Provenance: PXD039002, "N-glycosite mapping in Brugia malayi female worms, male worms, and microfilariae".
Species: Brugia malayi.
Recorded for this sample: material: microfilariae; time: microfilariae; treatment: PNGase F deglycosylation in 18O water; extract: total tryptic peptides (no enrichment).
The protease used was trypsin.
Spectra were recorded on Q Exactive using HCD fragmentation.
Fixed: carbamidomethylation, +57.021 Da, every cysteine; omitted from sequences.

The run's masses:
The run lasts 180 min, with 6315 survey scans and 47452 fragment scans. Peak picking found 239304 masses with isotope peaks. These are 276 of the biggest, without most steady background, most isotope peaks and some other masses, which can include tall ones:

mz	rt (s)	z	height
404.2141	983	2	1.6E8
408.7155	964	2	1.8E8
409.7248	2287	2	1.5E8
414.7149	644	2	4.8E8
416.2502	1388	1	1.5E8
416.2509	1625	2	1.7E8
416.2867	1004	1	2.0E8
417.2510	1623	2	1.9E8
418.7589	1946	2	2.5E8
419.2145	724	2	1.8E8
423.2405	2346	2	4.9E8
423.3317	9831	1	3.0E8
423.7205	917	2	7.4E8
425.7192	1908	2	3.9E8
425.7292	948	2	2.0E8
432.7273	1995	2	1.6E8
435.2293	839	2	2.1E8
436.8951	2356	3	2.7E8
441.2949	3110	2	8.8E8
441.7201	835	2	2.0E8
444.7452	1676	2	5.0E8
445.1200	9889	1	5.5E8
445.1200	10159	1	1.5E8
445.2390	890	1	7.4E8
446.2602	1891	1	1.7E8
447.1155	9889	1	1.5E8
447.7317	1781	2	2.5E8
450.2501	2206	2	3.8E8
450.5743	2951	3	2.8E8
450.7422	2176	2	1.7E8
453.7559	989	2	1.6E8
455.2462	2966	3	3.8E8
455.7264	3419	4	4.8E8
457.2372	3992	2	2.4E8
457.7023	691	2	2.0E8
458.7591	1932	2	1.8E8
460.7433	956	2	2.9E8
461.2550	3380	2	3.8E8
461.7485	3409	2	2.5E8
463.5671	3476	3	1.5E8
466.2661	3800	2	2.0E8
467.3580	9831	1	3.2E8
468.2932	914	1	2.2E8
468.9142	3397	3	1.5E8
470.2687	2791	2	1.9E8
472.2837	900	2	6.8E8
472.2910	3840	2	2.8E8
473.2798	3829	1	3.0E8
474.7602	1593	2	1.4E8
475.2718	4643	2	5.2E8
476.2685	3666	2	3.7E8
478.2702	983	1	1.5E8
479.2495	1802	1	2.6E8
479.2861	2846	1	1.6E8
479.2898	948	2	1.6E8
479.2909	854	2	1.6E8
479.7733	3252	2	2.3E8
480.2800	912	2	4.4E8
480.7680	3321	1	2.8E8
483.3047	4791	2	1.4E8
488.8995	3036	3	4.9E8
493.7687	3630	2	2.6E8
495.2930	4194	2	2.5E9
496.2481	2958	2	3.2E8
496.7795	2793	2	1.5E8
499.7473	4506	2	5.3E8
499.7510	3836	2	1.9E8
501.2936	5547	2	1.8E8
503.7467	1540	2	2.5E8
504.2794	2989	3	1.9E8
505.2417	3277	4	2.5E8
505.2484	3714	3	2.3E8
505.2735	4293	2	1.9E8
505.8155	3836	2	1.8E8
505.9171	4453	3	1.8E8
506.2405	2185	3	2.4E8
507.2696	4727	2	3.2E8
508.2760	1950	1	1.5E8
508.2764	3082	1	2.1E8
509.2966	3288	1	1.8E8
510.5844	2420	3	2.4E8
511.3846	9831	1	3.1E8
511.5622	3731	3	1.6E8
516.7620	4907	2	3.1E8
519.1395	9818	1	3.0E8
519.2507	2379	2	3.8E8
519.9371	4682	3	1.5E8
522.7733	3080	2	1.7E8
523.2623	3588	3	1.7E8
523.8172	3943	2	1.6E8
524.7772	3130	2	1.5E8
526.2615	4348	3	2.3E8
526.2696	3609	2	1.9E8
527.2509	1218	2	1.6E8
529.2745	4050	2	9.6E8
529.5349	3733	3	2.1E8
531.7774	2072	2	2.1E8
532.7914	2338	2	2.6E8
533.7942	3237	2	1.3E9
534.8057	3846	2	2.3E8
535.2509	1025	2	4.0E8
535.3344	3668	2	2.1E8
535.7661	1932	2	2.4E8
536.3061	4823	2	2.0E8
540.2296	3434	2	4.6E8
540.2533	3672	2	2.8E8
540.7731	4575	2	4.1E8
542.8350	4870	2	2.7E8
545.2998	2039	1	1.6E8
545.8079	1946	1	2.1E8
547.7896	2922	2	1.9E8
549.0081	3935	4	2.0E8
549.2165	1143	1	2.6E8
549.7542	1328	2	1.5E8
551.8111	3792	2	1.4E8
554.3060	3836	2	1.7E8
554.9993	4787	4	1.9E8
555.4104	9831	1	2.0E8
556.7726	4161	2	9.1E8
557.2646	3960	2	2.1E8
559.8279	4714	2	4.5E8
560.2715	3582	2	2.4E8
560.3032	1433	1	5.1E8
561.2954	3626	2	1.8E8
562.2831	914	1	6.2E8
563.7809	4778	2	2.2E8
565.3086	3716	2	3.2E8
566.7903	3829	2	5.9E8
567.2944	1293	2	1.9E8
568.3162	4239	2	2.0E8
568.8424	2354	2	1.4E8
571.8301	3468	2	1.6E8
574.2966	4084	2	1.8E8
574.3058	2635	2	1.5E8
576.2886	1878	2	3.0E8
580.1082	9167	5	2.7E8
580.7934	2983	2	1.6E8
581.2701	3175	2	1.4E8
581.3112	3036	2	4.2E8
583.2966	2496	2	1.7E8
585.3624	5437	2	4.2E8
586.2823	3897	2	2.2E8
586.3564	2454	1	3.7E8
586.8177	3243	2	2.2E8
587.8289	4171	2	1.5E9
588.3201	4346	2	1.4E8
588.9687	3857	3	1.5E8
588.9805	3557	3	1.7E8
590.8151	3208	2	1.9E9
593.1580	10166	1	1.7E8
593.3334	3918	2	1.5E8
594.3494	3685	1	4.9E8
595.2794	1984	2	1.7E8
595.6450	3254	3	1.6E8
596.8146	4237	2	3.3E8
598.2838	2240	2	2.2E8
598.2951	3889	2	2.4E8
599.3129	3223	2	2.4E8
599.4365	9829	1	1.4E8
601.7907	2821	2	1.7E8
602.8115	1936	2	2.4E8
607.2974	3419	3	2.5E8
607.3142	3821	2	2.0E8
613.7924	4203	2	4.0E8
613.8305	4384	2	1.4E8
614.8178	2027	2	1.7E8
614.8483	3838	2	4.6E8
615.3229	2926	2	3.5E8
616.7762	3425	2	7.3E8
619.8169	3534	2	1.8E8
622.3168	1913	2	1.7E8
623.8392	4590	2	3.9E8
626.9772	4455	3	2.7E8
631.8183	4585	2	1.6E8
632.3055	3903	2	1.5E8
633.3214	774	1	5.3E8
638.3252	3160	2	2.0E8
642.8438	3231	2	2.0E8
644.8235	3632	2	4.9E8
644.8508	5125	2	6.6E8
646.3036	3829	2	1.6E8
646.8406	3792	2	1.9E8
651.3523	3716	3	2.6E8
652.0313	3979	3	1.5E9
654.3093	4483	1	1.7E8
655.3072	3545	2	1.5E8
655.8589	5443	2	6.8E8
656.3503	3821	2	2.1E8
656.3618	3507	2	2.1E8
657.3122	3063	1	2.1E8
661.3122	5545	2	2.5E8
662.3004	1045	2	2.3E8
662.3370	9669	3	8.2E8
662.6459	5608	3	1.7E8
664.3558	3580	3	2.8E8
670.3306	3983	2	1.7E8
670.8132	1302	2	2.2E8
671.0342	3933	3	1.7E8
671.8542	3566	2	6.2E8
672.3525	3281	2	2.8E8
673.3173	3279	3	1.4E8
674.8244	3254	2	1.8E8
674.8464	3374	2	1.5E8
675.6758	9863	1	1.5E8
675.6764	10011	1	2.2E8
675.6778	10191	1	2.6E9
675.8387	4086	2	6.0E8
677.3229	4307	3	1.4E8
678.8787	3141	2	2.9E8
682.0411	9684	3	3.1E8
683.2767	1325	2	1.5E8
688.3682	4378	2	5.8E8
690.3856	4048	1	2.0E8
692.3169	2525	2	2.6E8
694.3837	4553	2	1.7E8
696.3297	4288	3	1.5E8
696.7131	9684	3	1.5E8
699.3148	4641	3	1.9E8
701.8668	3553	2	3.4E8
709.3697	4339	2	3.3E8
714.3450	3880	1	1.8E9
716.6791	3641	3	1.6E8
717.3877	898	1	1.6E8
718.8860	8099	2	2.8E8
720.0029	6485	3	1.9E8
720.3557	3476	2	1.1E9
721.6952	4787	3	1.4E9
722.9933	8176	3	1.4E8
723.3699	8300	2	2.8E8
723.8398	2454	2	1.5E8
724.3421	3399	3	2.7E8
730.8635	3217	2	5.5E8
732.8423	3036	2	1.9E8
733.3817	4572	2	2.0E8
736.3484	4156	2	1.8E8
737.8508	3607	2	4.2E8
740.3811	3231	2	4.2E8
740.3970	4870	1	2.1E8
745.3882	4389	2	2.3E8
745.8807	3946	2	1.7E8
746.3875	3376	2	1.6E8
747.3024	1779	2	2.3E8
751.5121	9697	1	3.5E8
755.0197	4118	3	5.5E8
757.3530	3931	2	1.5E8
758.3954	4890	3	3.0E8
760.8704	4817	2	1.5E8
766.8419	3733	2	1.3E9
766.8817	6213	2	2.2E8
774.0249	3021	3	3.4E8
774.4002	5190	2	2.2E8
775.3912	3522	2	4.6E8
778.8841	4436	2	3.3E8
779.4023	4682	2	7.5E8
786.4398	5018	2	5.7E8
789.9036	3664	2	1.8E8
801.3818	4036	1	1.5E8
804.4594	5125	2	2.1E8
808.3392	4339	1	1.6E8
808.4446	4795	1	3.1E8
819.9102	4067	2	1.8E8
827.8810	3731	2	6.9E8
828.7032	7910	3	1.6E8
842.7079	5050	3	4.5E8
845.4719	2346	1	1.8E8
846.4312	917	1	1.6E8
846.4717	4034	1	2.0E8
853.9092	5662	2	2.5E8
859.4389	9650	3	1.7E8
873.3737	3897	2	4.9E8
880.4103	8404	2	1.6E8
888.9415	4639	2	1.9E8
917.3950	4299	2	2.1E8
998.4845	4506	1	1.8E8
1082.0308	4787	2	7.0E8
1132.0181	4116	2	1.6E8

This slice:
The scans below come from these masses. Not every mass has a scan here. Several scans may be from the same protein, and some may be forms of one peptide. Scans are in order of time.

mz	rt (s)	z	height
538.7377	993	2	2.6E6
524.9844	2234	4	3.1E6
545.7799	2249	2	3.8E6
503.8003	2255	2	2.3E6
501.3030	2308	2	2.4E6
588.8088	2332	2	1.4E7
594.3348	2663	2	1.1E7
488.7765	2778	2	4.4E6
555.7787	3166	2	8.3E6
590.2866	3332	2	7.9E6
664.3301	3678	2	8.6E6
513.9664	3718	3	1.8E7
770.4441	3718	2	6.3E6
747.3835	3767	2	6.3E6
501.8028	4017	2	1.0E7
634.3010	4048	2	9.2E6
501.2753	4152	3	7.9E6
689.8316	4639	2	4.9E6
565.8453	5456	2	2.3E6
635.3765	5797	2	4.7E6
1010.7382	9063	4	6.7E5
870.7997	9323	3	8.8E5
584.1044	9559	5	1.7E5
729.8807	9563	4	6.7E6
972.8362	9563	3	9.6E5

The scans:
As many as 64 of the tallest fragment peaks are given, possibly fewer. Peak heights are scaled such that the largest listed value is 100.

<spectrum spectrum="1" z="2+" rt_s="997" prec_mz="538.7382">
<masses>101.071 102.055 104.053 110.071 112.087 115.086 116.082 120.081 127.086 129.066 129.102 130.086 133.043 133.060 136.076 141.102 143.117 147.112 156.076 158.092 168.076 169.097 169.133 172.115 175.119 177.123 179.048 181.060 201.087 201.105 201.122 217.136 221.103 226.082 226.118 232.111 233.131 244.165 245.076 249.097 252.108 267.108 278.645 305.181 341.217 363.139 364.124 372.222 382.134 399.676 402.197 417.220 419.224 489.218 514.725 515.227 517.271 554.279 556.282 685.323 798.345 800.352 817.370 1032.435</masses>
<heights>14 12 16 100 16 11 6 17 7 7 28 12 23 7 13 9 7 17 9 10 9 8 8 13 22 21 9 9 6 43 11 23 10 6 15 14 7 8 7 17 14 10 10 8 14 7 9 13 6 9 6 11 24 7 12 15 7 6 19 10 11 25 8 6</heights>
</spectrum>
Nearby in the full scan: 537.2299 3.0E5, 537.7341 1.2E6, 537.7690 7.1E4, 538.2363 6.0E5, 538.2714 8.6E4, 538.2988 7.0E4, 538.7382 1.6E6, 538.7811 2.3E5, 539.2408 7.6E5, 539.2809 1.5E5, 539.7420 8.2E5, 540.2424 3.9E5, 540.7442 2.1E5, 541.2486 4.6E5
Match: unidentified

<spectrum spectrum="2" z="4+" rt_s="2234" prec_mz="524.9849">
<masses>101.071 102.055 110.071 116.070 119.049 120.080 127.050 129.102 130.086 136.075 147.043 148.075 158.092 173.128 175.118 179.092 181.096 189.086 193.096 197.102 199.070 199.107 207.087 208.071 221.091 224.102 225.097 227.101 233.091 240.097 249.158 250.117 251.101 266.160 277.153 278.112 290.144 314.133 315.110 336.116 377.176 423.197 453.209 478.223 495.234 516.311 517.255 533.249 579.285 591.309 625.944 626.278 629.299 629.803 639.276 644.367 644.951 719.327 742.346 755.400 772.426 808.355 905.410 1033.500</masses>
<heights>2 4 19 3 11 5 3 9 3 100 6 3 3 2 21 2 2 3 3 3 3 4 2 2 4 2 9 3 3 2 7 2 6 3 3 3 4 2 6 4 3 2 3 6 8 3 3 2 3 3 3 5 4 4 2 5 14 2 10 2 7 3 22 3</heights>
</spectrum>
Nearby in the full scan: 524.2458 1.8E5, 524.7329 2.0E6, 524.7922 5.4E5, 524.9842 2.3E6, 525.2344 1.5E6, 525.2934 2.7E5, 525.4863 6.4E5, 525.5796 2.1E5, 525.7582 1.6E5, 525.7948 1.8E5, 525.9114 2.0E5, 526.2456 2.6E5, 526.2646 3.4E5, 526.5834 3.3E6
Match: YGDYNPESHKPGCLTSDR with an M+1 precursor
Estimated probability: 99%
Alternative assignments: none
Annotation:
- 102.055: imm E
- 110.071: imm H
- 136.075: imm Y
- 158.092: y1-NH3
- 175.118: y1
- 189.086: int TS
- 193.096: a2
- 197.102: int SH-CO
- 199.107: int PE-CO
- 207.087: int SH-H2O
- 221.091: b2
- 225.097: int SH
- 227.101: int PE
- 250.117: int YN-CO
- 266.160: int HK
- 278.112: int YN
- 290.144: y2
- 314.133: int PES
- 315.110: int PGC
- 336.116: b3
- 377.176: y3
- 453.209: y8++
- 478.223: y4
- 495.234: y13+++
- 517.255: y9++
- 533.249: y14+++
- 579.285: int PESHK
- 591.309: y5
- 625.944: y16+++
- 626.278: y16+++ 13C
- 629.299: y11++
- 629.803: y11++ 13C
- 644.951: y17+++
- 742.346: y13++
- 808.355: y7
- 905.410: y8
- 1033.500: y9

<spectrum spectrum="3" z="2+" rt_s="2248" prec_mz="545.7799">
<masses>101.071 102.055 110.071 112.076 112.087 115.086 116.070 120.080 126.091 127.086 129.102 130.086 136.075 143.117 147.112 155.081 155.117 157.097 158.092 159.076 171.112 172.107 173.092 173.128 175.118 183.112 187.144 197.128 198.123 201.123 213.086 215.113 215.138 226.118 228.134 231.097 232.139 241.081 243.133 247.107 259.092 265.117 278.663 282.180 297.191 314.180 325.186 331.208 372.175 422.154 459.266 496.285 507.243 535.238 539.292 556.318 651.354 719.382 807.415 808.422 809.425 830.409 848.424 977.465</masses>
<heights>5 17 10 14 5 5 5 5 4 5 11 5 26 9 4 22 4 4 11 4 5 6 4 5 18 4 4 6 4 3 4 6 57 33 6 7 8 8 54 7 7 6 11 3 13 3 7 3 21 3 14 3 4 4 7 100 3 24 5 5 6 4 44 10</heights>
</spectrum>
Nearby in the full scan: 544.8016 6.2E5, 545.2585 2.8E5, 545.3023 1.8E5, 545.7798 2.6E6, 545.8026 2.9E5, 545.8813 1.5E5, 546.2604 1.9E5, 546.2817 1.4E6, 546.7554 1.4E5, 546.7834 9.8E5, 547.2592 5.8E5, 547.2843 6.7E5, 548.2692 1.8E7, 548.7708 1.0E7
Match: IEEYPGAVGR
Estimated probability: 99%
Alternative assignments: none
Annotation:
- 102.055: imm E
- 112.087: imm R-NH3
- 127.086: int PG-CO
- 129.102: int VG-CO
- 136.075: imm Y
- 143.117: int AV-CO
- 155.081: int PG
- 157.097: int VG
- 158.092: y1-NH3
- 171.112: int AV
- 175.118: y1
- 215.113: y2-NH3
- 215.138: a2
- 226.118: int PGA
- 228.134: int GAV
- 231.097: int EE-CO
- 232.139: y2
- 241.081: int EE-H2O
- 243.133: b2
- 259.092: int EE
- 278.663: y6++
- 314.180: y3-NH3
- 325.186: int PGAV
- 331.208: y3
- 372.175: b3
- 422.154: int EEY
- 459.266: y5
- 507.243: a4
- 535.238: b4
- 539.292: y6-NH3
- 556.318: y6
- 719.382: y7
- 830.409: y8-H2O
- 848.424: y8
- 977.465: y9

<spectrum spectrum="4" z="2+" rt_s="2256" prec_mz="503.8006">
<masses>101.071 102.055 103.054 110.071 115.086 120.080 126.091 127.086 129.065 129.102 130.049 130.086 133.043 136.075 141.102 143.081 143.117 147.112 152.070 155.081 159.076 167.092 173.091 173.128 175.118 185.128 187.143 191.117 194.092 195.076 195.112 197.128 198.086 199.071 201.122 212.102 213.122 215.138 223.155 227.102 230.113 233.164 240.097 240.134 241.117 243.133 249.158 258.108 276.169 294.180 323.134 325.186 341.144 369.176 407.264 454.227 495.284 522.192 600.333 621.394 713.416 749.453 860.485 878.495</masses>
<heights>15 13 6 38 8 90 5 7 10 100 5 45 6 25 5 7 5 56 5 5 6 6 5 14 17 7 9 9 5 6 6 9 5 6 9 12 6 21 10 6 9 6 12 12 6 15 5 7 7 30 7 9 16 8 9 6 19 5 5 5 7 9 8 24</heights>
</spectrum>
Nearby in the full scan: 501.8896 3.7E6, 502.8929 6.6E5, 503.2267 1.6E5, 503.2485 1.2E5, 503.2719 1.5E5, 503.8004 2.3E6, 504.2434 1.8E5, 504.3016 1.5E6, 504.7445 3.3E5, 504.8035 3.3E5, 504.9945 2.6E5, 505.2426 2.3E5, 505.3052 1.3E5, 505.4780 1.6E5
Match: KEQTLLFK
Estimated probability: 99%
Alternative assignments: none
Annotation:
- 101.071: imm Q
- 102.055: imm E
- 120.080: imm F
- 129.102: y1-H2O
- 130.086: y1-NH3
- 147.112: y1
- 240.134: b2-H2O
- 241.117: b2-NH3
- 276.169: y2-H2O
- 294.180: y2
- 369.176: b3-NH3
- 407.264: y3
- 495.284: p-NH3++
- 600.333: b5
- 621.394: y5
- 713.416: b6
- 749.453: y6
- 860.485: b7
- 878.495: y7

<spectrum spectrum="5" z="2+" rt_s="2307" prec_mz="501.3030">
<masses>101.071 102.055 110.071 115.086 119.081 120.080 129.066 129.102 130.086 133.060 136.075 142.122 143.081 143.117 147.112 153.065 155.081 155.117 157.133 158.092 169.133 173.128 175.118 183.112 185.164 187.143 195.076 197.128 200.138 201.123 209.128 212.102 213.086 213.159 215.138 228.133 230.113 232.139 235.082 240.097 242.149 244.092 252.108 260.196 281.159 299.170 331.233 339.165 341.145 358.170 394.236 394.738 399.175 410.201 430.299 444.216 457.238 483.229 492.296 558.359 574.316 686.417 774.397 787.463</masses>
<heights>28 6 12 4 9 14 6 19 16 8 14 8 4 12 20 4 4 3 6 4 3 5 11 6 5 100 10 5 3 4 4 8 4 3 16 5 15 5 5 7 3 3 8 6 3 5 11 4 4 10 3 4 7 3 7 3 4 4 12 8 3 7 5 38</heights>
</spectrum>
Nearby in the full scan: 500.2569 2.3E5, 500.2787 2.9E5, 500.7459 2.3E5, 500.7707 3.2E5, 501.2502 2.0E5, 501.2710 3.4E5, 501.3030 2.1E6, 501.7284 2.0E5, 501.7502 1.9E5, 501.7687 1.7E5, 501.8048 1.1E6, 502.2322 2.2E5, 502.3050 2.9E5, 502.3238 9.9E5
Match: TLTQQVAIK
Estimated probability: 99%
Alternative assignments: none
Annotation:
- 101.071: imm Q
- 129.102: y1-H2O
- 130.086: y1-NH3
- 147.112: y1
- 187.143: a2
- 197.128: b2-H2O
- 200.138: int QV-CO
- 212.102: int TQ-H2O
- 215.138: b2
- 228.133: int QV
- 230.113: int TQ
- 260.196: y2
- 299.170: int QVA
- 331.233: y3
- 358.170: int TQQ
- 394.236: y7++
- 430.299: y4
- 457.238: int TQQV
- 492.296: p-H2O++
- 558.359: y5
- 686.417: y6
- 787.463: y7

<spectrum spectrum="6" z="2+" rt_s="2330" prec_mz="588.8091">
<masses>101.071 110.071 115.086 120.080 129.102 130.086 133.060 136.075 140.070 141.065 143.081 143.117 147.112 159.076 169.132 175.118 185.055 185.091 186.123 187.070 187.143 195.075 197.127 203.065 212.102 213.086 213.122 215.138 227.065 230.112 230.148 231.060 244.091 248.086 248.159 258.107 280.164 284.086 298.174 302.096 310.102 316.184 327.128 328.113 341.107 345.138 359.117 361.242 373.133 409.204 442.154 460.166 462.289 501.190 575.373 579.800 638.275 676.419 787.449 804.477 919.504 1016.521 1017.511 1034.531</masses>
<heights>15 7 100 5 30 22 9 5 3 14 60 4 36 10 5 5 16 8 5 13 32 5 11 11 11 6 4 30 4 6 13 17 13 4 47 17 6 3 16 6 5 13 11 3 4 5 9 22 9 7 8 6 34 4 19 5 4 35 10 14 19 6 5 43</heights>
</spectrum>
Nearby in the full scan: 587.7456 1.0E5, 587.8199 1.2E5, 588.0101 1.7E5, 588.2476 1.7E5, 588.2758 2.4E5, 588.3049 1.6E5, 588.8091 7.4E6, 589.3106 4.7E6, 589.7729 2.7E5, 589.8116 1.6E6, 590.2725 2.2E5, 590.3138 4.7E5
Match: AADDQTLTLTK
Estimated probability: 99%
Alternative assignments: none
Annotation:
- 101.071: imm Q
- 115.086: a2
- 129.102: y1-H2O
- 130.086: y1-NH3
- 143.081: b2
- 147.112: y1
- 159.076: int AD-CO
- 187.070: int AD
- 187.143: int TL-CO
- 197.127: int TL-H2O
- 203.065: int DD-CO
- 215.138: int TL
- 230.112: a3
- 230.148: y2-H2O
- 231.060: int DD
- 244.091: int DQ
- 248.159: y2
- 258.107: b3
- 298.174: int TLT-H2O
- 302.096: int ADD
- 316.184: int TLT
- 345.138: a4
- 359.117: int DDQ
- 361.242: y3
- 373.133: b4
- 460.166: int DDQT
- 462.289: y4
- 501.190: b5
- 575.373: y5
- 579.800: p-H2O++
- 676.419: y6
- 787.449: y7-NH3
- 804.477: y7
- 919.504: y8
- 1016.521: y9-H2O
- 1017.511: y9-NH3
- 1034.531: y9

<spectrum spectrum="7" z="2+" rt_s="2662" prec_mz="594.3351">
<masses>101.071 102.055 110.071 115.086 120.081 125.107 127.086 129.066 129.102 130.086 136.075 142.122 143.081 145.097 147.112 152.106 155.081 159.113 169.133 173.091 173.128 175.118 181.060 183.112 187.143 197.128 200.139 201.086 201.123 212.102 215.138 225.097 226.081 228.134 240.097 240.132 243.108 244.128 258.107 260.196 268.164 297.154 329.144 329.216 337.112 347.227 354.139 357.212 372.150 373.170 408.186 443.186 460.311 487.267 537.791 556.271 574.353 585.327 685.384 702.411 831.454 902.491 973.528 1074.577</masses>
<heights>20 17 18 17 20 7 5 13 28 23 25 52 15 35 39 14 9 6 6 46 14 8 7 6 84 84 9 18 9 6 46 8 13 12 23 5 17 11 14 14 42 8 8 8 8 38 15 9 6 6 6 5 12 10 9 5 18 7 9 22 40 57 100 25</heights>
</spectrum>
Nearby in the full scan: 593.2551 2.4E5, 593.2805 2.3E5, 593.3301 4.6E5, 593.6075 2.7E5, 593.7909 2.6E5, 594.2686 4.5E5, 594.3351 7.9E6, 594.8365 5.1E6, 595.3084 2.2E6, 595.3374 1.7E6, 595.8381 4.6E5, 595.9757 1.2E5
Match: ITAAEQNLSLK
Estimated probability: 99%
Alternative assignments: none
Annotation:
- 101.071: imm Q
- 102.055: imm E
- 115.086: int AA-CO
- 129.102: y1-H2O
- 130.086: y1-NH3
- 143.081: int AA
- 145.097: int TA-CO
- 147.112: y1
- 155.081: int TA-H2O
- 173.091: int TA
- 173.128: int LS-CO
- 183.112: int LS-H2O
- 187.143: a2
- 197.128: b2-H2O
- 200.139: int NL-CO
- 201.086: int AE
- 201.123: int LS
- 215.138: b2
- 228.134: int NL
- 240.097: int EQ-H2O
- 243.108: int QN
- 244.128: int TAA
- 258.107: int EQ
- 260.196: y2
- 268.164: b3-H2O
- 329.144: int AEQ
- 329.216: y3-H2O
- 347.227: y3
- 354.139: int EQN-H2O
- 357.212: b4
- 372.150: int EQN
- 373.170: int TAAE
- 443.186: int AEQN
- 460.311: y4
- 487.267: y9++
- 537.791: y10++
- 574.353: y5
- 585.327: p-H2O++
- 685.384: y6-NH3
- 702.411: y6
- 831.454: y7
- 902.491: y8
- 973.528: y9
- 1074.577: y10

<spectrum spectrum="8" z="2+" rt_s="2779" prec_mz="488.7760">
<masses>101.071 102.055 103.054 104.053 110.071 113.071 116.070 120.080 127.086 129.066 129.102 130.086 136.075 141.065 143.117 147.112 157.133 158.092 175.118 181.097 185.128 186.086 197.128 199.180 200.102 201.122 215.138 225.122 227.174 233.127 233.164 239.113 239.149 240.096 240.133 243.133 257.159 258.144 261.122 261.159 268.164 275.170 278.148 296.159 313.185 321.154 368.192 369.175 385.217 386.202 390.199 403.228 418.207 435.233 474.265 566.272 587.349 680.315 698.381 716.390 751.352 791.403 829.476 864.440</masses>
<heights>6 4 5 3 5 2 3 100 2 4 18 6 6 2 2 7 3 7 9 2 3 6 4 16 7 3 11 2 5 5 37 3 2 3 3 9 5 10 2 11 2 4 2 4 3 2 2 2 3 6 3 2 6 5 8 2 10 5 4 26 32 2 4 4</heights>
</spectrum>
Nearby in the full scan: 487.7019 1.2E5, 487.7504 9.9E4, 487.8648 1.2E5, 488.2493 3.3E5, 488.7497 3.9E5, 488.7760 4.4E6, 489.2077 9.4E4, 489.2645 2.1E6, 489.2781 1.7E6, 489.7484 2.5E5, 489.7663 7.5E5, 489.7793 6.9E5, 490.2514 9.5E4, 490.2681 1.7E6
Match: FLELAQQK
Estimated probability: 99%
Alternative assignments: none
Annotation:
- 101.071: imm Q
- 102.055: imm E
- 120.080: imm F
- 129.102: y1-H2O
- 130.086: y1-NH3
- 147.112: y1
- 157.133: int LA-CO
- 185.128: int LA
- 200.102: int AQ
- 215.138: int LE-CO
- 225.122: int LE-H2O
- 233.164: a2
- 243.133: int LE
- 257.159: y2-H2O
- 258.144: y2-NH3
- 261.159: b2
- 275.170: y2
- 313.185: int LAQ
- 385.217: y3-H2O
- 386.202: y3-NH3
- 390.199: b3
- 403.228: y3
- 474.265: y4
- 587.349: y5
- 698.381: y6-H2O
- 716.390: y6
- 829.476: y7

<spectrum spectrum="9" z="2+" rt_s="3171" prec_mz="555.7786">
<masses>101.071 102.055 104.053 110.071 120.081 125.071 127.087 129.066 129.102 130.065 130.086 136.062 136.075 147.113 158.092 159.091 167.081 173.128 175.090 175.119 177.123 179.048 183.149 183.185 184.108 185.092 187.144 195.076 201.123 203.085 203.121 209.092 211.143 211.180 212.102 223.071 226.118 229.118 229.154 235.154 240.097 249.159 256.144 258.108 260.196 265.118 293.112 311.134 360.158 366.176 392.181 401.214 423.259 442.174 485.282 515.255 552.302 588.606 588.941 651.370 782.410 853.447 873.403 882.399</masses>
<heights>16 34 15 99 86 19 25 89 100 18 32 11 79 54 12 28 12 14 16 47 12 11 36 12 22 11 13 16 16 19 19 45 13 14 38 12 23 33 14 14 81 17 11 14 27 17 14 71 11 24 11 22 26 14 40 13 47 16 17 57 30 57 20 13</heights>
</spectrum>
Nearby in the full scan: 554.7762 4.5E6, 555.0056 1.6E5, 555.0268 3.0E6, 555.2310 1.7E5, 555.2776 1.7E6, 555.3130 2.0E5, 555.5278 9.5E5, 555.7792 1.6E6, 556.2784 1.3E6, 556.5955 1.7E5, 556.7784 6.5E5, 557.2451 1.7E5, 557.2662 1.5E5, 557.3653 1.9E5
Match: EQAMVEYLK
Estimated probability: 99%
Alternative assignments: none
Annotation:
- 101.071: imm Q
- 102.055: a1
- 104.053: imm M
- 129.102: y1-H2O
- 130.086: y1-NH3
- 136.075: imm Y
- 147.113: y1
- 240.097: b2-H2O
- 258.108: b2
- 260.196: y2
- 311.134: b3-H2O
- 360.158: int MVE
- 392.181: int VEY
- 423.259: y3
- 442.174: b4-H2O
- 552.302: y4
- 651.370: y5
- 782.410: y6
- 853.447: y7

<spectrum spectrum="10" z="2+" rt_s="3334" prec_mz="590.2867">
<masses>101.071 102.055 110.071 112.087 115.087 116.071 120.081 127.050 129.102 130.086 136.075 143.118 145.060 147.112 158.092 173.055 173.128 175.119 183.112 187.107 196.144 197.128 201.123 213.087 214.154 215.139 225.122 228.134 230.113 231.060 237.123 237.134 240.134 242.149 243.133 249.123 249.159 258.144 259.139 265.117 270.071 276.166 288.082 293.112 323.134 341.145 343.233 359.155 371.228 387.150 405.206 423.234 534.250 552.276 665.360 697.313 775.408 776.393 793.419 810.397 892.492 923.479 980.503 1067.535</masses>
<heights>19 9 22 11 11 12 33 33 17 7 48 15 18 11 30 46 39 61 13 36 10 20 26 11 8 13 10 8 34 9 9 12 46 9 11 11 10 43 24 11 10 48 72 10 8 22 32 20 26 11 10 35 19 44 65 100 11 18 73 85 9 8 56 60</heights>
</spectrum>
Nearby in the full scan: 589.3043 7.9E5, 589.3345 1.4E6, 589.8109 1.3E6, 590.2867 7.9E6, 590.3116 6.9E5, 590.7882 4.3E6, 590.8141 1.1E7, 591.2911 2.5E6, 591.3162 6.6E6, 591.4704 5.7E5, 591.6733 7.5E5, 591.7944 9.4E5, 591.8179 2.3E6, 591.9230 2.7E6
Match: GDDVQLEFTR
Estimated probability: 99%
Alternative assignments: none
Annotation:
- 101.071: imm Q
- 102.055: imm E
- 112.087: imm R-NH3
- 120.081: imm F
- 145.060: a2
- 158.092: y1-NH3
- 173.055: b2
- 175.119: y1
- 259.139: y2-NH3
- 270.071: b3-H2O
- 276.166: y2
- 288.082: b3
- 359.155: a4
- 387.150: b4
- 423.234: y3
- 552.276: y4
- 665.360: y5
- 775.408: y6-H2O
- 776.393: y6-NH3
- 793.419: y6
- 892.492: y7
Looks chimeric with: ISGLIYEETR (2+, m/z 590.82): b2 201.123, b3 258.144, b4 371.228, y3 405.206, y4 534.250, y5 697.313, y6 810.397, y7 923.479, y8 980.503, y9 1067.535

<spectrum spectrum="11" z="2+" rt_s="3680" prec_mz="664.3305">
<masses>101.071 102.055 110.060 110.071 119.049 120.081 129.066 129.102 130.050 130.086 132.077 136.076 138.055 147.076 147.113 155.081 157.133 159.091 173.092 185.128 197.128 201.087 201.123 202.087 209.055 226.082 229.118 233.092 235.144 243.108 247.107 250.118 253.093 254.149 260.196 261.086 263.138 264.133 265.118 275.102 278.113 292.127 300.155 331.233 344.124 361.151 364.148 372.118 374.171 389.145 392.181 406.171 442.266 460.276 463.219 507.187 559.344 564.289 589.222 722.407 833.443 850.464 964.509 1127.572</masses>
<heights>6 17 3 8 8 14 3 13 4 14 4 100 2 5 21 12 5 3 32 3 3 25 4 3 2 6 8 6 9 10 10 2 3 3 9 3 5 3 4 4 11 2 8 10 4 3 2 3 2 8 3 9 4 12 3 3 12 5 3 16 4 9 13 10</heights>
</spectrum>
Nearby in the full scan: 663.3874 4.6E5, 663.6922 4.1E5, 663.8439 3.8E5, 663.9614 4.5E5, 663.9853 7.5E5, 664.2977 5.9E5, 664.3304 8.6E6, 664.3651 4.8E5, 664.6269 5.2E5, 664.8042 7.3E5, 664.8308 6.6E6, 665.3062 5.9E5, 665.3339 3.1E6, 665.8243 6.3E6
Match: AEYNQYVEALK
Estimated probability: 99%
Alternative assignments: none
Annotation:
- 101.071: imm Q
- 102.055: imm E
- 129.102: y1-H2O
- 130.086: y1-NH3
- 136.076: imm Y
- 147.113: y1
- 157.133: int AL-CO
- 173.092: a2
- 185.128: int AL
- 201.087: b2
- 201.123: int VE-CO
- 229.118: int VE
- 235.144: int YV-CO
- 243.108: int NQ
- 250.118: int YN-CO
- 260.196: y2
- 263.138: int YV
- 264.133: int QY-CO
- 278.113: int YN
- 292.127: int QY
- 300.155: int VEA
- 331.233: y3
- 364.148: b3
- 374.171: int YVE-H2O
- 392.181: int YVE
- 406.171: int YNQ
- 442.266: y4-H2O
- 460.276: y4
- 463.219: int YVEA
- 559.344: y5
- 564.289: y9++
- 589.222: b5-NH3
- 722.407: y6
- 833.443: y7-NH3
- 850.464: y7
- 964.509: y8
- 1127.572: y9

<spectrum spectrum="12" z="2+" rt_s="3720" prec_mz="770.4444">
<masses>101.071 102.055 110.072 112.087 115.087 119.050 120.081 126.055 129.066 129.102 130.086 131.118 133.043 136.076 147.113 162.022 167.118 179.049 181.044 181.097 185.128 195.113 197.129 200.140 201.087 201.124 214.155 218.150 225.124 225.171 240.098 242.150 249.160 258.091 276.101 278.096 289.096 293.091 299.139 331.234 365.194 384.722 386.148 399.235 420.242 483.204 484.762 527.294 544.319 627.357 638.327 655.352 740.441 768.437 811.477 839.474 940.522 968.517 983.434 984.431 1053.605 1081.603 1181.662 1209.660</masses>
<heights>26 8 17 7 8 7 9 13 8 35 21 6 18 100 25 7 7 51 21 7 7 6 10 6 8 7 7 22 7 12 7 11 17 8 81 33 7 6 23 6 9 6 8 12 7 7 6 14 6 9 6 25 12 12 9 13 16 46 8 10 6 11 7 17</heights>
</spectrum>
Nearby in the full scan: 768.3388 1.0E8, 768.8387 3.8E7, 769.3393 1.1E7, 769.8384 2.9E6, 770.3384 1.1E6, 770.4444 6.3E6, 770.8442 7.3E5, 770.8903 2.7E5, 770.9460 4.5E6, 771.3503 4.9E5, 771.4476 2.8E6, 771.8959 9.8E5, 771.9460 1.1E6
Match: RLEQQLAELQIAK
Estimated probability: 99%
Alternative assignments: none
Annotation:
- 101.071: imm Q
- 102.055: imm E
- 112.087: imm R-NH3
- 129.102: y1-H2O
- 130.086: y1-NH3
- 147.113: y1
- 200.140: y2-H2O
- 201.124: y2-NH3
- 218.150: y2
- 331.234: y3
- 384.722: b6++
- 399.235: b3
- 420.242: b7++
- 484.762: b8++
- 527.294: b4
- 627.357: a5
- 638.327: b5-NH3
- 655.352: b5
- 740.441: a6
- 768.437: b6
- 811.477: a7
- 839.474: b7
- 940.522: a8
- 968.517: b8
- 1053.605: a9
- 1081.603: b9
- 1181.662: a10
- 1209.660: b10

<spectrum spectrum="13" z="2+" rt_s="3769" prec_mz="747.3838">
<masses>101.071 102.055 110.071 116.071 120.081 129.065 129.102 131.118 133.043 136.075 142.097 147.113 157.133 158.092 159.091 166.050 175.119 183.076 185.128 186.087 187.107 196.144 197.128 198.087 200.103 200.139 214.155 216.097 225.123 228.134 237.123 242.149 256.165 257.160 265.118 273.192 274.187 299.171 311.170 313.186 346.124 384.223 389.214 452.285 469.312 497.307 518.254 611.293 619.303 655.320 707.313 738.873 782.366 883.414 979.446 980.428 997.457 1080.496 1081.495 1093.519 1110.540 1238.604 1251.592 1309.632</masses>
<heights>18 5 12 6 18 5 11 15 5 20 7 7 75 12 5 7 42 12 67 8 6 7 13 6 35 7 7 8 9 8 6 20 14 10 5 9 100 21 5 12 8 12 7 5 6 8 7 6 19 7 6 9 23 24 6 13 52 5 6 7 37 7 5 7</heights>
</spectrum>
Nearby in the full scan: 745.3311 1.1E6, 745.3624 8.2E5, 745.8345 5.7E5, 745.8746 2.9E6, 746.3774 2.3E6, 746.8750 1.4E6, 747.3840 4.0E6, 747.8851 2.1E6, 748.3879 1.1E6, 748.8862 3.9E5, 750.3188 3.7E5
Match: ALAQLNTYTEDVR
Estimated probability: 99%
Alternative assignments: none
Annotation:
- 101.071: imm Q
- 102.055: imm E
- 136.075: imm Y
- 157.133: a2
- 158.092: y1-NH3
- 175.119: y1
- 185.128: b2
- 198.087: int NT-H2O
- 200.103: int AQ
- 200.139: int LN-CO
- 214.155: int QL-CO
- 216.097: int NT
- 228.134: int LN
- 237.123: int TY-CO
- 242.149: int QL
- 256.165: b3
- 257.160: y2-NH3
- 265.118: int TY
- 274.187: y2
- 313.186: int LAQ
- 346.124: int TED
- 384.223: b4
- 389.214: y3
- 469.312: a5
- 497.307: b5
- 518.254: y4
- 611.293: y10-NH3++
- 619.303: y5
- 655.320: y11++
- 738.873: p-NH3++
- 782.366: y6
- 883.414: y7
- 979.446: y8-H2O
- 980.428: y8-NH3
- 997.457: y8
- 1093.519: y9-NH3
- 1110.540: y9
- 1238.604: y10
- 1309.632: y11

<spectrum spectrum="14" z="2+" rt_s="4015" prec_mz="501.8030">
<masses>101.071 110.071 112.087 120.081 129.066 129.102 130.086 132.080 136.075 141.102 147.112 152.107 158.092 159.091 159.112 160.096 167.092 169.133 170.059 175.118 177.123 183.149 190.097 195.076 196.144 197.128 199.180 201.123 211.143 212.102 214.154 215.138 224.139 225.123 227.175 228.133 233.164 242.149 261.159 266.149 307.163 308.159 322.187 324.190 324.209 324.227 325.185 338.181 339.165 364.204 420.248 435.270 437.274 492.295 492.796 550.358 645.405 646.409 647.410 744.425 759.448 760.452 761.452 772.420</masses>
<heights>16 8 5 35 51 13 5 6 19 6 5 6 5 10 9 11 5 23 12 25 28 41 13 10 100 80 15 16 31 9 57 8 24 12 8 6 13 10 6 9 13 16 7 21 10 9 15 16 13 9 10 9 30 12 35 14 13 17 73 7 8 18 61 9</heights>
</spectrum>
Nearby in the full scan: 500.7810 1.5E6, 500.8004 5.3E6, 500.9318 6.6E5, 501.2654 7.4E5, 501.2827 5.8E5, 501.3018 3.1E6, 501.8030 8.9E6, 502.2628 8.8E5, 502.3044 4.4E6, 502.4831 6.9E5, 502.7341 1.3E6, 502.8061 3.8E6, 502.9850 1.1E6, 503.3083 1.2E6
Match: QINPILFR with an M+2 precursor
Estimated probability: 85%
Alternative assignments: none
Annotation:
- 101.071: a1
- 112.087: imm R-NH3
- 120.081: imm F
- 158.092: y1-NH3
- 175.118: y1
- 214.154: a2
- 224.139: b2-H2O
- 225.123: b2-NH3
- 242.149: b2
- 322.187: y2
- 324.227: int PIL
- 325.185: int INP
- 338.181: b3-H2O
- 339.165: b3-NH3
- 435.270: y3
- 645.405: y5
- 646.409: y5 13C
- 647.410: y5 13C2
- 759.448: y6
- 760.452: y6 13C
- 761.452: y6 13C2

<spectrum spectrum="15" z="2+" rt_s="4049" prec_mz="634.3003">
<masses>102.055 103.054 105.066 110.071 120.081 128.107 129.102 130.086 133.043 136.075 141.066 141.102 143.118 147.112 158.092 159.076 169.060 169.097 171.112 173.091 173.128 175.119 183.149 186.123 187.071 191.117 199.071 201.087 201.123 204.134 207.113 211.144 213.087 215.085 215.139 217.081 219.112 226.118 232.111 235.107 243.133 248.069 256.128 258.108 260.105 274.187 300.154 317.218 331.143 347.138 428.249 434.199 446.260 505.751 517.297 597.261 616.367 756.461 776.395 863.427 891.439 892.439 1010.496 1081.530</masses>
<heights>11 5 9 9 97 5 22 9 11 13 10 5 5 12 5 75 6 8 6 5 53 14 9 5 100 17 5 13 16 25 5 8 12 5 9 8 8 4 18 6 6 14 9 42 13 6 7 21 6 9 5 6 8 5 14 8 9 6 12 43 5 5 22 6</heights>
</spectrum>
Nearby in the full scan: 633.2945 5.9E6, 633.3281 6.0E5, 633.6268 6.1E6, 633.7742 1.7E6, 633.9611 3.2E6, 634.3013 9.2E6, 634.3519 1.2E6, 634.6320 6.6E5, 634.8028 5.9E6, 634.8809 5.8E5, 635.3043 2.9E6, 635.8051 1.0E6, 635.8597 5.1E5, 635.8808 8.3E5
Match: DAAFSCVAELGK
Estimated probability: 99%
Alternative assignments: none
Annotation:
- 102.055: imm E
- 120.081: imm F
- 129.102: y1-H2O
- 130.086: y1-NH3
- 133.043: imm C(cam)
- 143.118: int VA-CO
- 147.112: y1
- 159.076: a2
- 169.060: b2-H2O
- 171.112: int VA
- 173.091: int AE-CO
- 186.123: y2-H2O
- 187.071: b2
- 191.117: int AF-CO
- 201.087: int AE
- 204.134: y2
- 207.113: int FS-CO
- 215.139: int EL-CO
- 219.112: int AF
- 232.111: int CV-CO
- 235.107: int FS
- 243.133: int EL
- 248.069: int SC
- 258.108: b3
- 260.105: int CV
- 300.154: int VAE
- 317.218: y3
- 331.143: int CVA
- 347.138: int SCV
- 428.249: y4-H2O
- 446.260: y4
- 505.751: y9++
- 517.297: y5
- 616.367: y6
- 776.395: y7
- 863.427: y8
- 1010.496: y9
- 1081.530: y10

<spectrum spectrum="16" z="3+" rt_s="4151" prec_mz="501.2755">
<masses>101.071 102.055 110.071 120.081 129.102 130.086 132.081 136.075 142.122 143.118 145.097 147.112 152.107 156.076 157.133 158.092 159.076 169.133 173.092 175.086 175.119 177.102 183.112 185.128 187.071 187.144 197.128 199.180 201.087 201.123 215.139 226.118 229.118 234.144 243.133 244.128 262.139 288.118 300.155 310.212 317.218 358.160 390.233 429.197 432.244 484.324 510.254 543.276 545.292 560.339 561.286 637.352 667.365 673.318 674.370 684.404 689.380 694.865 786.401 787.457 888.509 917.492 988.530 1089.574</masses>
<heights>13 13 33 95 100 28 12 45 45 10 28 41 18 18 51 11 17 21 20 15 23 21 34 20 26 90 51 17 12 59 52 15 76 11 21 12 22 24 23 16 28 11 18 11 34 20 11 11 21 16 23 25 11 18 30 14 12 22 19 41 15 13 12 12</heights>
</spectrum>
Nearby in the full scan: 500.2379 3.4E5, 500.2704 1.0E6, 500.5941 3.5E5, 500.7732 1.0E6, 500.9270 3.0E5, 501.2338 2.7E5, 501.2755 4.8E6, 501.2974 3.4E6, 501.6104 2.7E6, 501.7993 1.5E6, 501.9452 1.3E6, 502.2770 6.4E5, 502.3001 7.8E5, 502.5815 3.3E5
Match: LDALTADLEAVKDK
Estimated probability: 99%
Alternative assignments: none
Annotation:
- 102.055: imm E
- 129.102: y1-H2O
- 130.086: y1-NH3
- 147.112: y1
- 201.123: a2
- 229.118: b2
- 244.128: y2-H2O
- 262.139: y2
- 288.118: int TAD
- 300.155: b3
- 358.160: int DLE
- 390.233: y3
- 429.197: int ADLE
- 545.292: y10++
- 560.339: y5
- 637.352: y12++
- 689.380: y6
- 694.865: y13++
- 917.492: y8
- 988.530: y9
- 1089.574: y10

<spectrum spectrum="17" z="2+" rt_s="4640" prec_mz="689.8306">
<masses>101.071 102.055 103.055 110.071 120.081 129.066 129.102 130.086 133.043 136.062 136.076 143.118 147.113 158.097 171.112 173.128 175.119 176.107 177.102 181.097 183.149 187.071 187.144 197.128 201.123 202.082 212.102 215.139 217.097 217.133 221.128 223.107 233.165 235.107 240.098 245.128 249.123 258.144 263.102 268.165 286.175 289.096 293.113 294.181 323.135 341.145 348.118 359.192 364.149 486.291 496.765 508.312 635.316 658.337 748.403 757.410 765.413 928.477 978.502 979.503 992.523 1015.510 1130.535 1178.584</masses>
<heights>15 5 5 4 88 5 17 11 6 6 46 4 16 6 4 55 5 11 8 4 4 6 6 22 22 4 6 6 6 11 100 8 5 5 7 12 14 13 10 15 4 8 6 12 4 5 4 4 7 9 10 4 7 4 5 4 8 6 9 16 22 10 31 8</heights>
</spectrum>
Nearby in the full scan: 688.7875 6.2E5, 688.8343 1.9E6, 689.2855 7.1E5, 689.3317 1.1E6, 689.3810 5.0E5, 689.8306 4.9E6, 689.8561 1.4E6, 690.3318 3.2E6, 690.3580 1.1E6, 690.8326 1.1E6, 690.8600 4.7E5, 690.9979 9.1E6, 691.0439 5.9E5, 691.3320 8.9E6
Match: TFDSYEQTLFK
Estimated probability: 99%
Alternative assignments: none
Annotation:
- 101.071: imm Q
- 102.055: imm E
- 120.081: imm F
- 129.102: y1-H2O
- 130.086: y1-NH3
- 136.076: imm Y
- 147.113: y1
- 187.144: int TL-CO
- 197.128: int TL-H2O
- 215.139: int TL
- 221.128: a2
- 235.107: int FD-CO
- 249.123: b2
- 263.102: int FD
- 293.113: int YE
- 294.181: y2
- 364.149: b3
- 508.312: y4
- 765.413: y6
- 928.477: y7
- 1015.510: y8
- 1130.535: y9

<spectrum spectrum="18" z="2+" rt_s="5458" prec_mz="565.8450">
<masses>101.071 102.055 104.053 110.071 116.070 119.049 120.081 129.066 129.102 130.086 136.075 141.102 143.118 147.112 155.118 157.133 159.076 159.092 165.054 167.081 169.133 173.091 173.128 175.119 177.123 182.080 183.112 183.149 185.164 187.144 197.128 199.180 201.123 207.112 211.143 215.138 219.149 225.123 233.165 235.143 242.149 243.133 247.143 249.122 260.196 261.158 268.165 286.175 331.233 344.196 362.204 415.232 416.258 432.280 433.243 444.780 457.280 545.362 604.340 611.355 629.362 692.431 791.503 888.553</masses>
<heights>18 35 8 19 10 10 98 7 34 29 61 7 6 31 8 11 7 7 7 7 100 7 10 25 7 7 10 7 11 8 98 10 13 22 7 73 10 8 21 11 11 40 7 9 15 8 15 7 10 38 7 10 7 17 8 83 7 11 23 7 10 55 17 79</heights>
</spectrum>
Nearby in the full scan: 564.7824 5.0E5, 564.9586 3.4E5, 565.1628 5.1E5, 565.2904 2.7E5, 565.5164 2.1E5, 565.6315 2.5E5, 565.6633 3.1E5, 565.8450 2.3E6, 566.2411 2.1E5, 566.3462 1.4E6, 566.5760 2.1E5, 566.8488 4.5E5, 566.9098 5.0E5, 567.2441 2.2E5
Match: LEPVFLTALK
Estimated probability: 99%
Alternative assignments: none
Annotation:
- 102.055: imm E
- 120.081: imm F
- 129.102: y1-H2O
- 130.086: y1-NH3
- 147.112: y1
- 169.133: int PV-CO
- 173.091: int TA
- 197.128: int PV
- 215.138: a2
- 219.149: int VF-CO
- 225.123: b2-H2O
- 233.165: int FL-CO
- 243.133: b2
- 247.143: int VF
- 260.196: y2
- 261.158: int FL
- 268.165: int LTA-H2O
- 286.175: int LTA
- 331.233: y3
- 344.196: int PVF
- 362.204: int FLT
- 432.280: y4
- 433.243: int FLTA
- 444.780: y8++
- 457.280: int PVFL
- 545.362: y5
- 629.362: int PVFLTA
- 692.431: y6
- 791.503: y7
- 888.553: y8

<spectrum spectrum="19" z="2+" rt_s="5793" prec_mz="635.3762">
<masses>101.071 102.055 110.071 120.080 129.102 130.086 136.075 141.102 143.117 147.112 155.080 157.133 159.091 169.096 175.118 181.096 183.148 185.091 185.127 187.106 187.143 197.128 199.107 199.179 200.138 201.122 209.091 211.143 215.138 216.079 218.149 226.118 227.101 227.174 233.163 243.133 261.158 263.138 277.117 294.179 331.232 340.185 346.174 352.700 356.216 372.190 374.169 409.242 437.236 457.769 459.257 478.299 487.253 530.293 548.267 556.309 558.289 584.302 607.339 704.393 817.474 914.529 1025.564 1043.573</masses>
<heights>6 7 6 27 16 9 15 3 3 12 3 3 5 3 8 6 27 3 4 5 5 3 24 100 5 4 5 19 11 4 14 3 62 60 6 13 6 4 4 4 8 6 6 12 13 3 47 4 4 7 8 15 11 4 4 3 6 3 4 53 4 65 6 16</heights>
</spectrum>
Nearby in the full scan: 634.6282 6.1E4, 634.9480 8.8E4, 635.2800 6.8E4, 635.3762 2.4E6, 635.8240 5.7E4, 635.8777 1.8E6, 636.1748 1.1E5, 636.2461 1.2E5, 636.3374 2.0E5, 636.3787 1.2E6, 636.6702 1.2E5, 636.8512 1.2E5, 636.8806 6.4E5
Match: ILEPLPEFLAK
Estimated probability: 99%
Alternative assignments: none
Annotation:
- 102.055: imm E
- 120.080: imm F
- 129.102: y1-H2O
- 130.086: y1-NH3
- 147.112: y1
- 157.133: int LA-CO
- 183.148: int PL-CO
- 185.127: int LA
- 199.107: int EP-CO
- 199.179: a2
- 200.138: y2-H2O
- 201.122: y2-NH3
- 209.091: int EP-H2O
- 211.143: int PL
- 215.138: int LE-CO
- 218.149: y2
- 227.101: int EP
- 227.174: b2
- 233.163: int FL-CO
- 243.133: int LE
- 261.158: int FL
- 277.117: int EF
- 331.232: y3
- 340.185: int LEP
- 352.700: y6++
- 356.216: b3
- 374.169: int PEF
- 409.242: y7++
- 437.236: int EPLP
- 457.769: y8++
- 478.299: y4
- 487.253: int LPEF
- 558.289: int PEFLA
- 584.302: int PLPEF
- 607.339: y5
- 704.393: y6
- 817.474: y7
- 914.529: y8
- 1025.564: y9-H2O
- 1043.573: y9

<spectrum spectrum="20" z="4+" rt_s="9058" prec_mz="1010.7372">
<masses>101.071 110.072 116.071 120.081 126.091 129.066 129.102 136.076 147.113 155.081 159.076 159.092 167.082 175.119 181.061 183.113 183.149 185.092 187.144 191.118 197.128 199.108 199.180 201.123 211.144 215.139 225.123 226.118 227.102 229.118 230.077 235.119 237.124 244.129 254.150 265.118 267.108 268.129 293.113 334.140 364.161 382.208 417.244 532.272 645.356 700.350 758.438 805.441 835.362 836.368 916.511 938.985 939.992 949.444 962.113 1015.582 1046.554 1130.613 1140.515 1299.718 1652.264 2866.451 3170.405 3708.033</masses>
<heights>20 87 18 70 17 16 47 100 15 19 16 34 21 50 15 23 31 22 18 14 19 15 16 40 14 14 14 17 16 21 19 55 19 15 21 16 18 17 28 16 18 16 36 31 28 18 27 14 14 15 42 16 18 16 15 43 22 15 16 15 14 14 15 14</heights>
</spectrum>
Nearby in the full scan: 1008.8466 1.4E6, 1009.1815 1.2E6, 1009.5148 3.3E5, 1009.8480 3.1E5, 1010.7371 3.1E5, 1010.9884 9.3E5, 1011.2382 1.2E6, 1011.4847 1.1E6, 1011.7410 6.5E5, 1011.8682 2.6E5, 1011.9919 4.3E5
Match: KDDIEVNDDVGGDDTYEVLAPHELNQLEGTLIDLER
Estimated probability: 90%
Alternative assignments: none
Annotation:
- 101.071: imm Q
- 110.072: imm H
- 136.076: imm Y
- 175.119: y1
- 226.118: b2-H2O
- 227.102: b2-NH3
- 230.077: int GGD
- 244.129: b2
- 364.161: int PHE
- 417.244: y3
- 532.272: y4
- 645.356: y5
- 700.350: b6
- 758.438: y6
- 916.511: y8
- 938.985: y16++

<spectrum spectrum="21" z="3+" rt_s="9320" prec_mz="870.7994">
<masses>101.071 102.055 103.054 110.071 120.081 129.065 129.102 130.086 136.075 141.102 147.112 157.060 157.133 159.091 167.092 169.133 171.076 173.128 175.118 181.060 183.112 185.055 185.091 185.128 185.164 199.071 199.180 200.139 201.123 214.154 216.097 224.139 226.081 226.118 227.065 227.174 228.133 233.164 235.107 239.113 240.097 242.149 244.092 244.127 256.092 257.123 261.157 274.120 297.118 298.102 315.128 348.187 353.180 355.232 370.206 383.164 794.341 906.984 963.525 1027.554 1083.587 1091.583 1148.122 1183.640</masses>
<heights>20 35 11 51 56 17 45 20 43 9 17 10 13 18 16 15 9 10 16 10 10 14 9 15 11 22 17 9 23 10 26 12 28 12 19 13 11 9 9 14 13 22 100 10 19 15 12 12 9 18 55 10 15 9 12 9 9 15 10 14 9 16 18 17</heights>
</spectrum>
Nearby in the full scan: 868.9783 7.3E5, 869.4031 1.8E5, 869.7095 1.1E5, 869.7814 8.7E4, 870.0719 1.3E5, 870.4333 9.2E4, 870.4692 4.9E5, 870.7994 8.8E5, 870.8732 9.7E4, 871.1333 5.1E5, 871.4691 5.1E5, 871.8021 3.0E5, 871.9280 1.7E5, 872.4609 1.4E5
Match: NEALQQLLLSTGHALLIDTTESNK with an M+1 precursor
Estimated probability: 90%
Alternative assignments: none
Annotation:
- 101.071: imm Q
- 102.055: imm E
- 110.071: imm H
- 129.102: y1-H2O
- 130.086: y1-NH3
- 147.112: y1
- 157.133: int AL-CO
- 173.128: int LS-CO
- 183.112: int LS-H2O
- 185.128: int AL
- 199.180: int LL-CO
- 201.123: int LS
- 214.154: int LQ-CO
- 216.097: a2
- 226.081: b2-H2O
- 227.065: b2-NH3
- 227.174: int LL
- 242.149: int LQ
- 244.092: b2
- 244.127: y2-NH3
- 257.123: int QQ
- 261.157: y2
- 297.118: b3-H2O
- 298.102: b3-NH3
- 315.128: b3
- 348.187: y3
- 355.232: int QLL
- 370.206: int LQQ
- 383.164: int STGH
- 794.341: y7
- 906.984: y17++
- 963.525: y18++
- 1027.554: y19++
- 1091.583: y20++
- 1148.122: y21++
- 1183.640: y22++

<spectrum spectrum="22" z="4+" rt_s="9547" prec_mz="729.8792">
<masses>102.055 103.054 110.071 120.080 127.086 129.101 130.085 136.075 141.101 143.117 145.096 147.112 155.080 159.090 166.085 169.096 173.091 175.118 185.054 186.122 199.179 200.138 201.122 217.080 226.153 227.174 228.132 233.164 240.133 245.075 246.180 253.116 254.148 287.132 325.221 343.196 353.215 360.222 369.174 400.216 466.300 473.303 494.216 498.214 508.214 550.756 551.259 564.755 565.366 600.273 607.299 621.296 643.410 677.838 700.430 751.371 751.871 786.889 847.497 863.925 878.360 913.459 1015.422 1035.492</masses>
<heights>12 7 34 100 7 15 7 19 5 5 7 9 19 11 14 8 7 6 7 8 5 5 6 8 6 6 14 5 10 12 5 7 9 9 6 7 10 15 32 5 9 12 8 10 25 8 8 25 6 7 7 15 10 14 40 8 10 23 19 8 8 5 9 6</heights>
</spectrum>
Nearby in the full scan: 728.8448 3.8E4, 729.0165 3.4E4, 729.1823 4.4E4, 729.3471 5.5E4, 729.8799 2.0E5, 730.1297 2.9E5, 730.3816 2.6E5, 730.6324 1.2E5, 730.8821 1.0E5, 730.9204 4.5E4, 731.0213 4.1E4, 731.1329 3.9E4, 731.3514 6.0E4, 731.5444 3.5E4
Match: YGEHLYDHLIIFAPGVDEFGGLINVK
Estimated probability: 99%
Alternative assignments: none
Annotation:
- 102.055: imm E
- 110.071: imm H
- 120.080: imm F
- 127.086: int PG-CO
- 129.101: y1-H2O
- 130.085: y1-NH3
- 136.075: imm Y
- 141.101: int AP-CO
- 147.112: y1
- 155.080: int PG
- 169.096: int AP
- 199.179: int LI-CO
- 200.138: int IN-CO
- 217.080: int DE-CO
- 227.174: int LI
- 228.132: int IN
- 245.075: int DE
- 246.180: y2
- 254.148: int PGV
- 343.196: y3-NH3
- 360.222: y3
- 369.174: int PGVD
- 473.303: y4
- 498.214: int PGVDE
- 508.214: b8++
- 564.755: b9++
- 600.273: b5
- 621.296: b10++
- 643.410: y6
- 677.838: b11++
- 700.430: y7
- 751.371: b12++
- 751.871: b12++ 13C
- 786.889: b13++
- 847.497: y8
- 863.925: b15++
- 878.360: b7
- 913.459: b16++
- 1015.422: b8
- 1035.492: b18++

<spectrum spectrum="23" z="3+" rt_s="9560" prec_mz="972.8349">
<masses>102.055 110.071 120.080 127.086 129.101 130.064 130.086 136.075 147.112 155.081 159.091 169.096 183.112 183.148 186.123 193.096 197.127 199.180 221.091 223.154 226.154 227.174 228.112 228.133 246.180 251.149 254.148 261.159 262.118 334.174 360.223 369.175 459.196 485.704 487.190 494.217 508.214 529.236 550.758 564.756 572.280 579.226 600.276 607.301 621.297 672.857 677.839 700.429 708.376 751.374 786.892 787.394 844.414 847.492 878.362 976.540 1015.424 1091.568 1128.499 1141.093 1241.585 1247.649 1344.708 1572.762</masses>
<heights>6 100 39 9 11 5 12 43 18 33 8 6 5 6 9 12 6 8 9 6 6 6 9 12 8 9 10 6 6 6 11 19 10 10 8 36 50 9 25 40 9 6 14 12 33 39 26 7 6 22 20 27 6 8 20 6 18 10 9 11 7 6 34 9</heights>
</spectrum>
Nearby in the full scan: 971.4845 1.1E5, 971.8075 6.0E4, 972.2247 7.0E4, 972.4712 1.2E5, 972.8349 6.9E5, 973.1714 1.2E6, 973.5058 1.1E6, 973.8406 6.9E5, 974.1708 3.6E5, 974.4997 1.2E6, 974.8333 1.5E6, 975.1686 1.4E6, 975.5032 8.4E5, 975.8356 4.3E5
Same neutral mass as scan 22, in a different charge state and at about the same time. Recurring here: scan 22's b11++, b12++, b13++, y1, y2, y3, y7 and y8.
Match: YGEHLYDHLIIFAPGVDEFGGLINVK
Estimated probability: 99%
Alternative assignments: none
Annotation:
- 102.055: imm E
- 110.071: imm H
- 120.080: imm F
- 127.086: int PG-CO
- 129.101: y1-H2O
- 130.086: y1-NH3
- 136.075: imm Y
- 147.112: y1
- 155.081: int PG
- 169.096: int AP
- 193.096: a2
- 199.180: int LI-CO
- 221.091: b2
- 223.154: int HL-CO
- 227.174: int LI
- 228.133: int IN
- 246.180: y2
- 251.149: int HL
- 254.148: int PGV
- 261.159: int IF
- 262.118: int FGG
- 360.223: y3
- 369.175: int PGVD
- 459.196: a4
- 487.190: b4
- 508.214: b8++
- 529.236: int HLYD
- 564.756: b9++
- 572.280: a5
- 600.276: b5
- 621.297: b10++
- 672.857: y13++
- 677.839: b11++
- 700.429: y7
- 708.376: y14++
- 751.374: b12++
- 786.892: b13++
- 787.394: b13++ 13C
- 847.492: y8
- 878.362: b7
- 976.540: y9
- 1015.424: b8
- 1091.568: y10
- 1128.499: b9
- 1241.585: b10
- 1247.649: y12
- 1344.708: y13
- 1572.762: b13

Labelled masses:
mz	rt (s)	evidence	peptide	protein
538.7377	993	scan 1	unassigned	-
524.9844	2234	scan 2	YGDYNPESHKPGCLTSDR with an M+1 precursor	Bma-erm-1
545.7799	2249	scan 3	IEEYPGAVGR	Bma-ostb-1
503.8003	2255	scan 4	KEQTLLFK	Bma-erm-1
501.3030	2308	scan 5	TLTQQVAIK	Bm1_29045
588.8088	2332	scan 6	AADDQTLTLTK	Bma-ostb-1
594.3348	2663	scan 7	ITAAEQNLSLK	Bma-erm-1
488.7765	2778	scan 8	FLELAQQK	Bm1_29045
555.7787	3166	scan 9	EQAMVEYLK	Bma-erm-1
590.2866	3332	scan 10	GDDVQLEFTR	Bma-ostb-1
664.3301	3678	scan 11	AEYNQYVEALK	Bm1_29045
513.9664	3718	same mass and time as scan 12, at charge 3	RLEQQLAELQIAK	Bma-erm-1
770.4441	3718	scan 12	RLEQQLAELQIAK	Bma-erm-1
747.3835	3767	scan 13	ALAQLNTYTEDVR	bma-lars-1
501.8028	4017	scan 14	QINPILFR with an M+2 precursor	Bma-ostb-1
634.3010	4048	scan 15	DAAFSCVAELGK	bma-vha-5
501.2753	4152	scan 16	LDALTADLEAVKDK	Bma-erm-1
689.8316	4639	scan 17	TFDSYEQTLFK	bma-lars-1
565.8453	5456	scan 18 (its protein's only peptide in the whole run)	LEPVFLTALK	bma-gcn-1 (rests on one peptide)
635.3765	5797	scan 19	ILEPLPEFLAK	bma-lars-1
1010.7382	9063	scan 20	KDDIEVNDDVGGDDTYEVLAPHELNQLEGTLIDLER	bma-vha-5
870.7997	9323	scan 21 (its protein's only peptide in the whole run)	NEALQQLLLSTGHALLIDTTESNK with an M+1 precursor	Uncharacterized protein (A0A4E9F927) (rests on one peptide)
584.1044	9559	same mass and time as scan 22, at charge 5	YGEHLYDHLIIFAPGVDEFGGLINVK	Bma-ostb-1
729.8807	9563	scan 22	YGEHLYDHLIIFAPGVDEFGGLINVK	Bma-ostb-1
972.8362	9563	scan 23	YGEHLYDHLIIFAPGVDEFGGLINVK	Bma-ostb-1

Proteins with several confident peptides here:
- Scans 2, 4, 7, 9, 12 and 16: 6 peptides of Moesin/ezrin/radixin homolog 1 (Bma-erm-1, A0A0K0J3J0). These scans cover residues 73-80, 135-152, 186-194, 368-380, 498-508 and 511-524 of its 566 residues.
- Scans 3, 6, 10, 14, 22 and 23: 5 peptides of Dolichyl-diphosphooligosaccharide--protein glycosyltransferase 48 kDa subunit (Bma-ostb-1, A0A0J9Y925). These scans cover residues 58-94, 173-180, 212-221 and 331-340 of its 440 residues.
- Scans 5, 8 and 11: 3 peptides of Eukaryotic translation initiation factor 3 subunit A (Bm1_29045, A8PKH2). These scans cover residues 77-85, 94-101 and 426-436 of its 1096 residues.
- Scans 13, 17 and 19: 3 peptides of leucine--tRNA ligase (bma-lars-1, A0A0J9XTF3). These scans cover residues 269-279, 548-560 and 813-823 of its 1183 residues.
- Scans 15 and 20: 2 peptides of V-type proton ATPase subunit a (bma-vha-5, A0A0H5S154). These scans cover residues 20-31 and 74-109 of its 883 residues.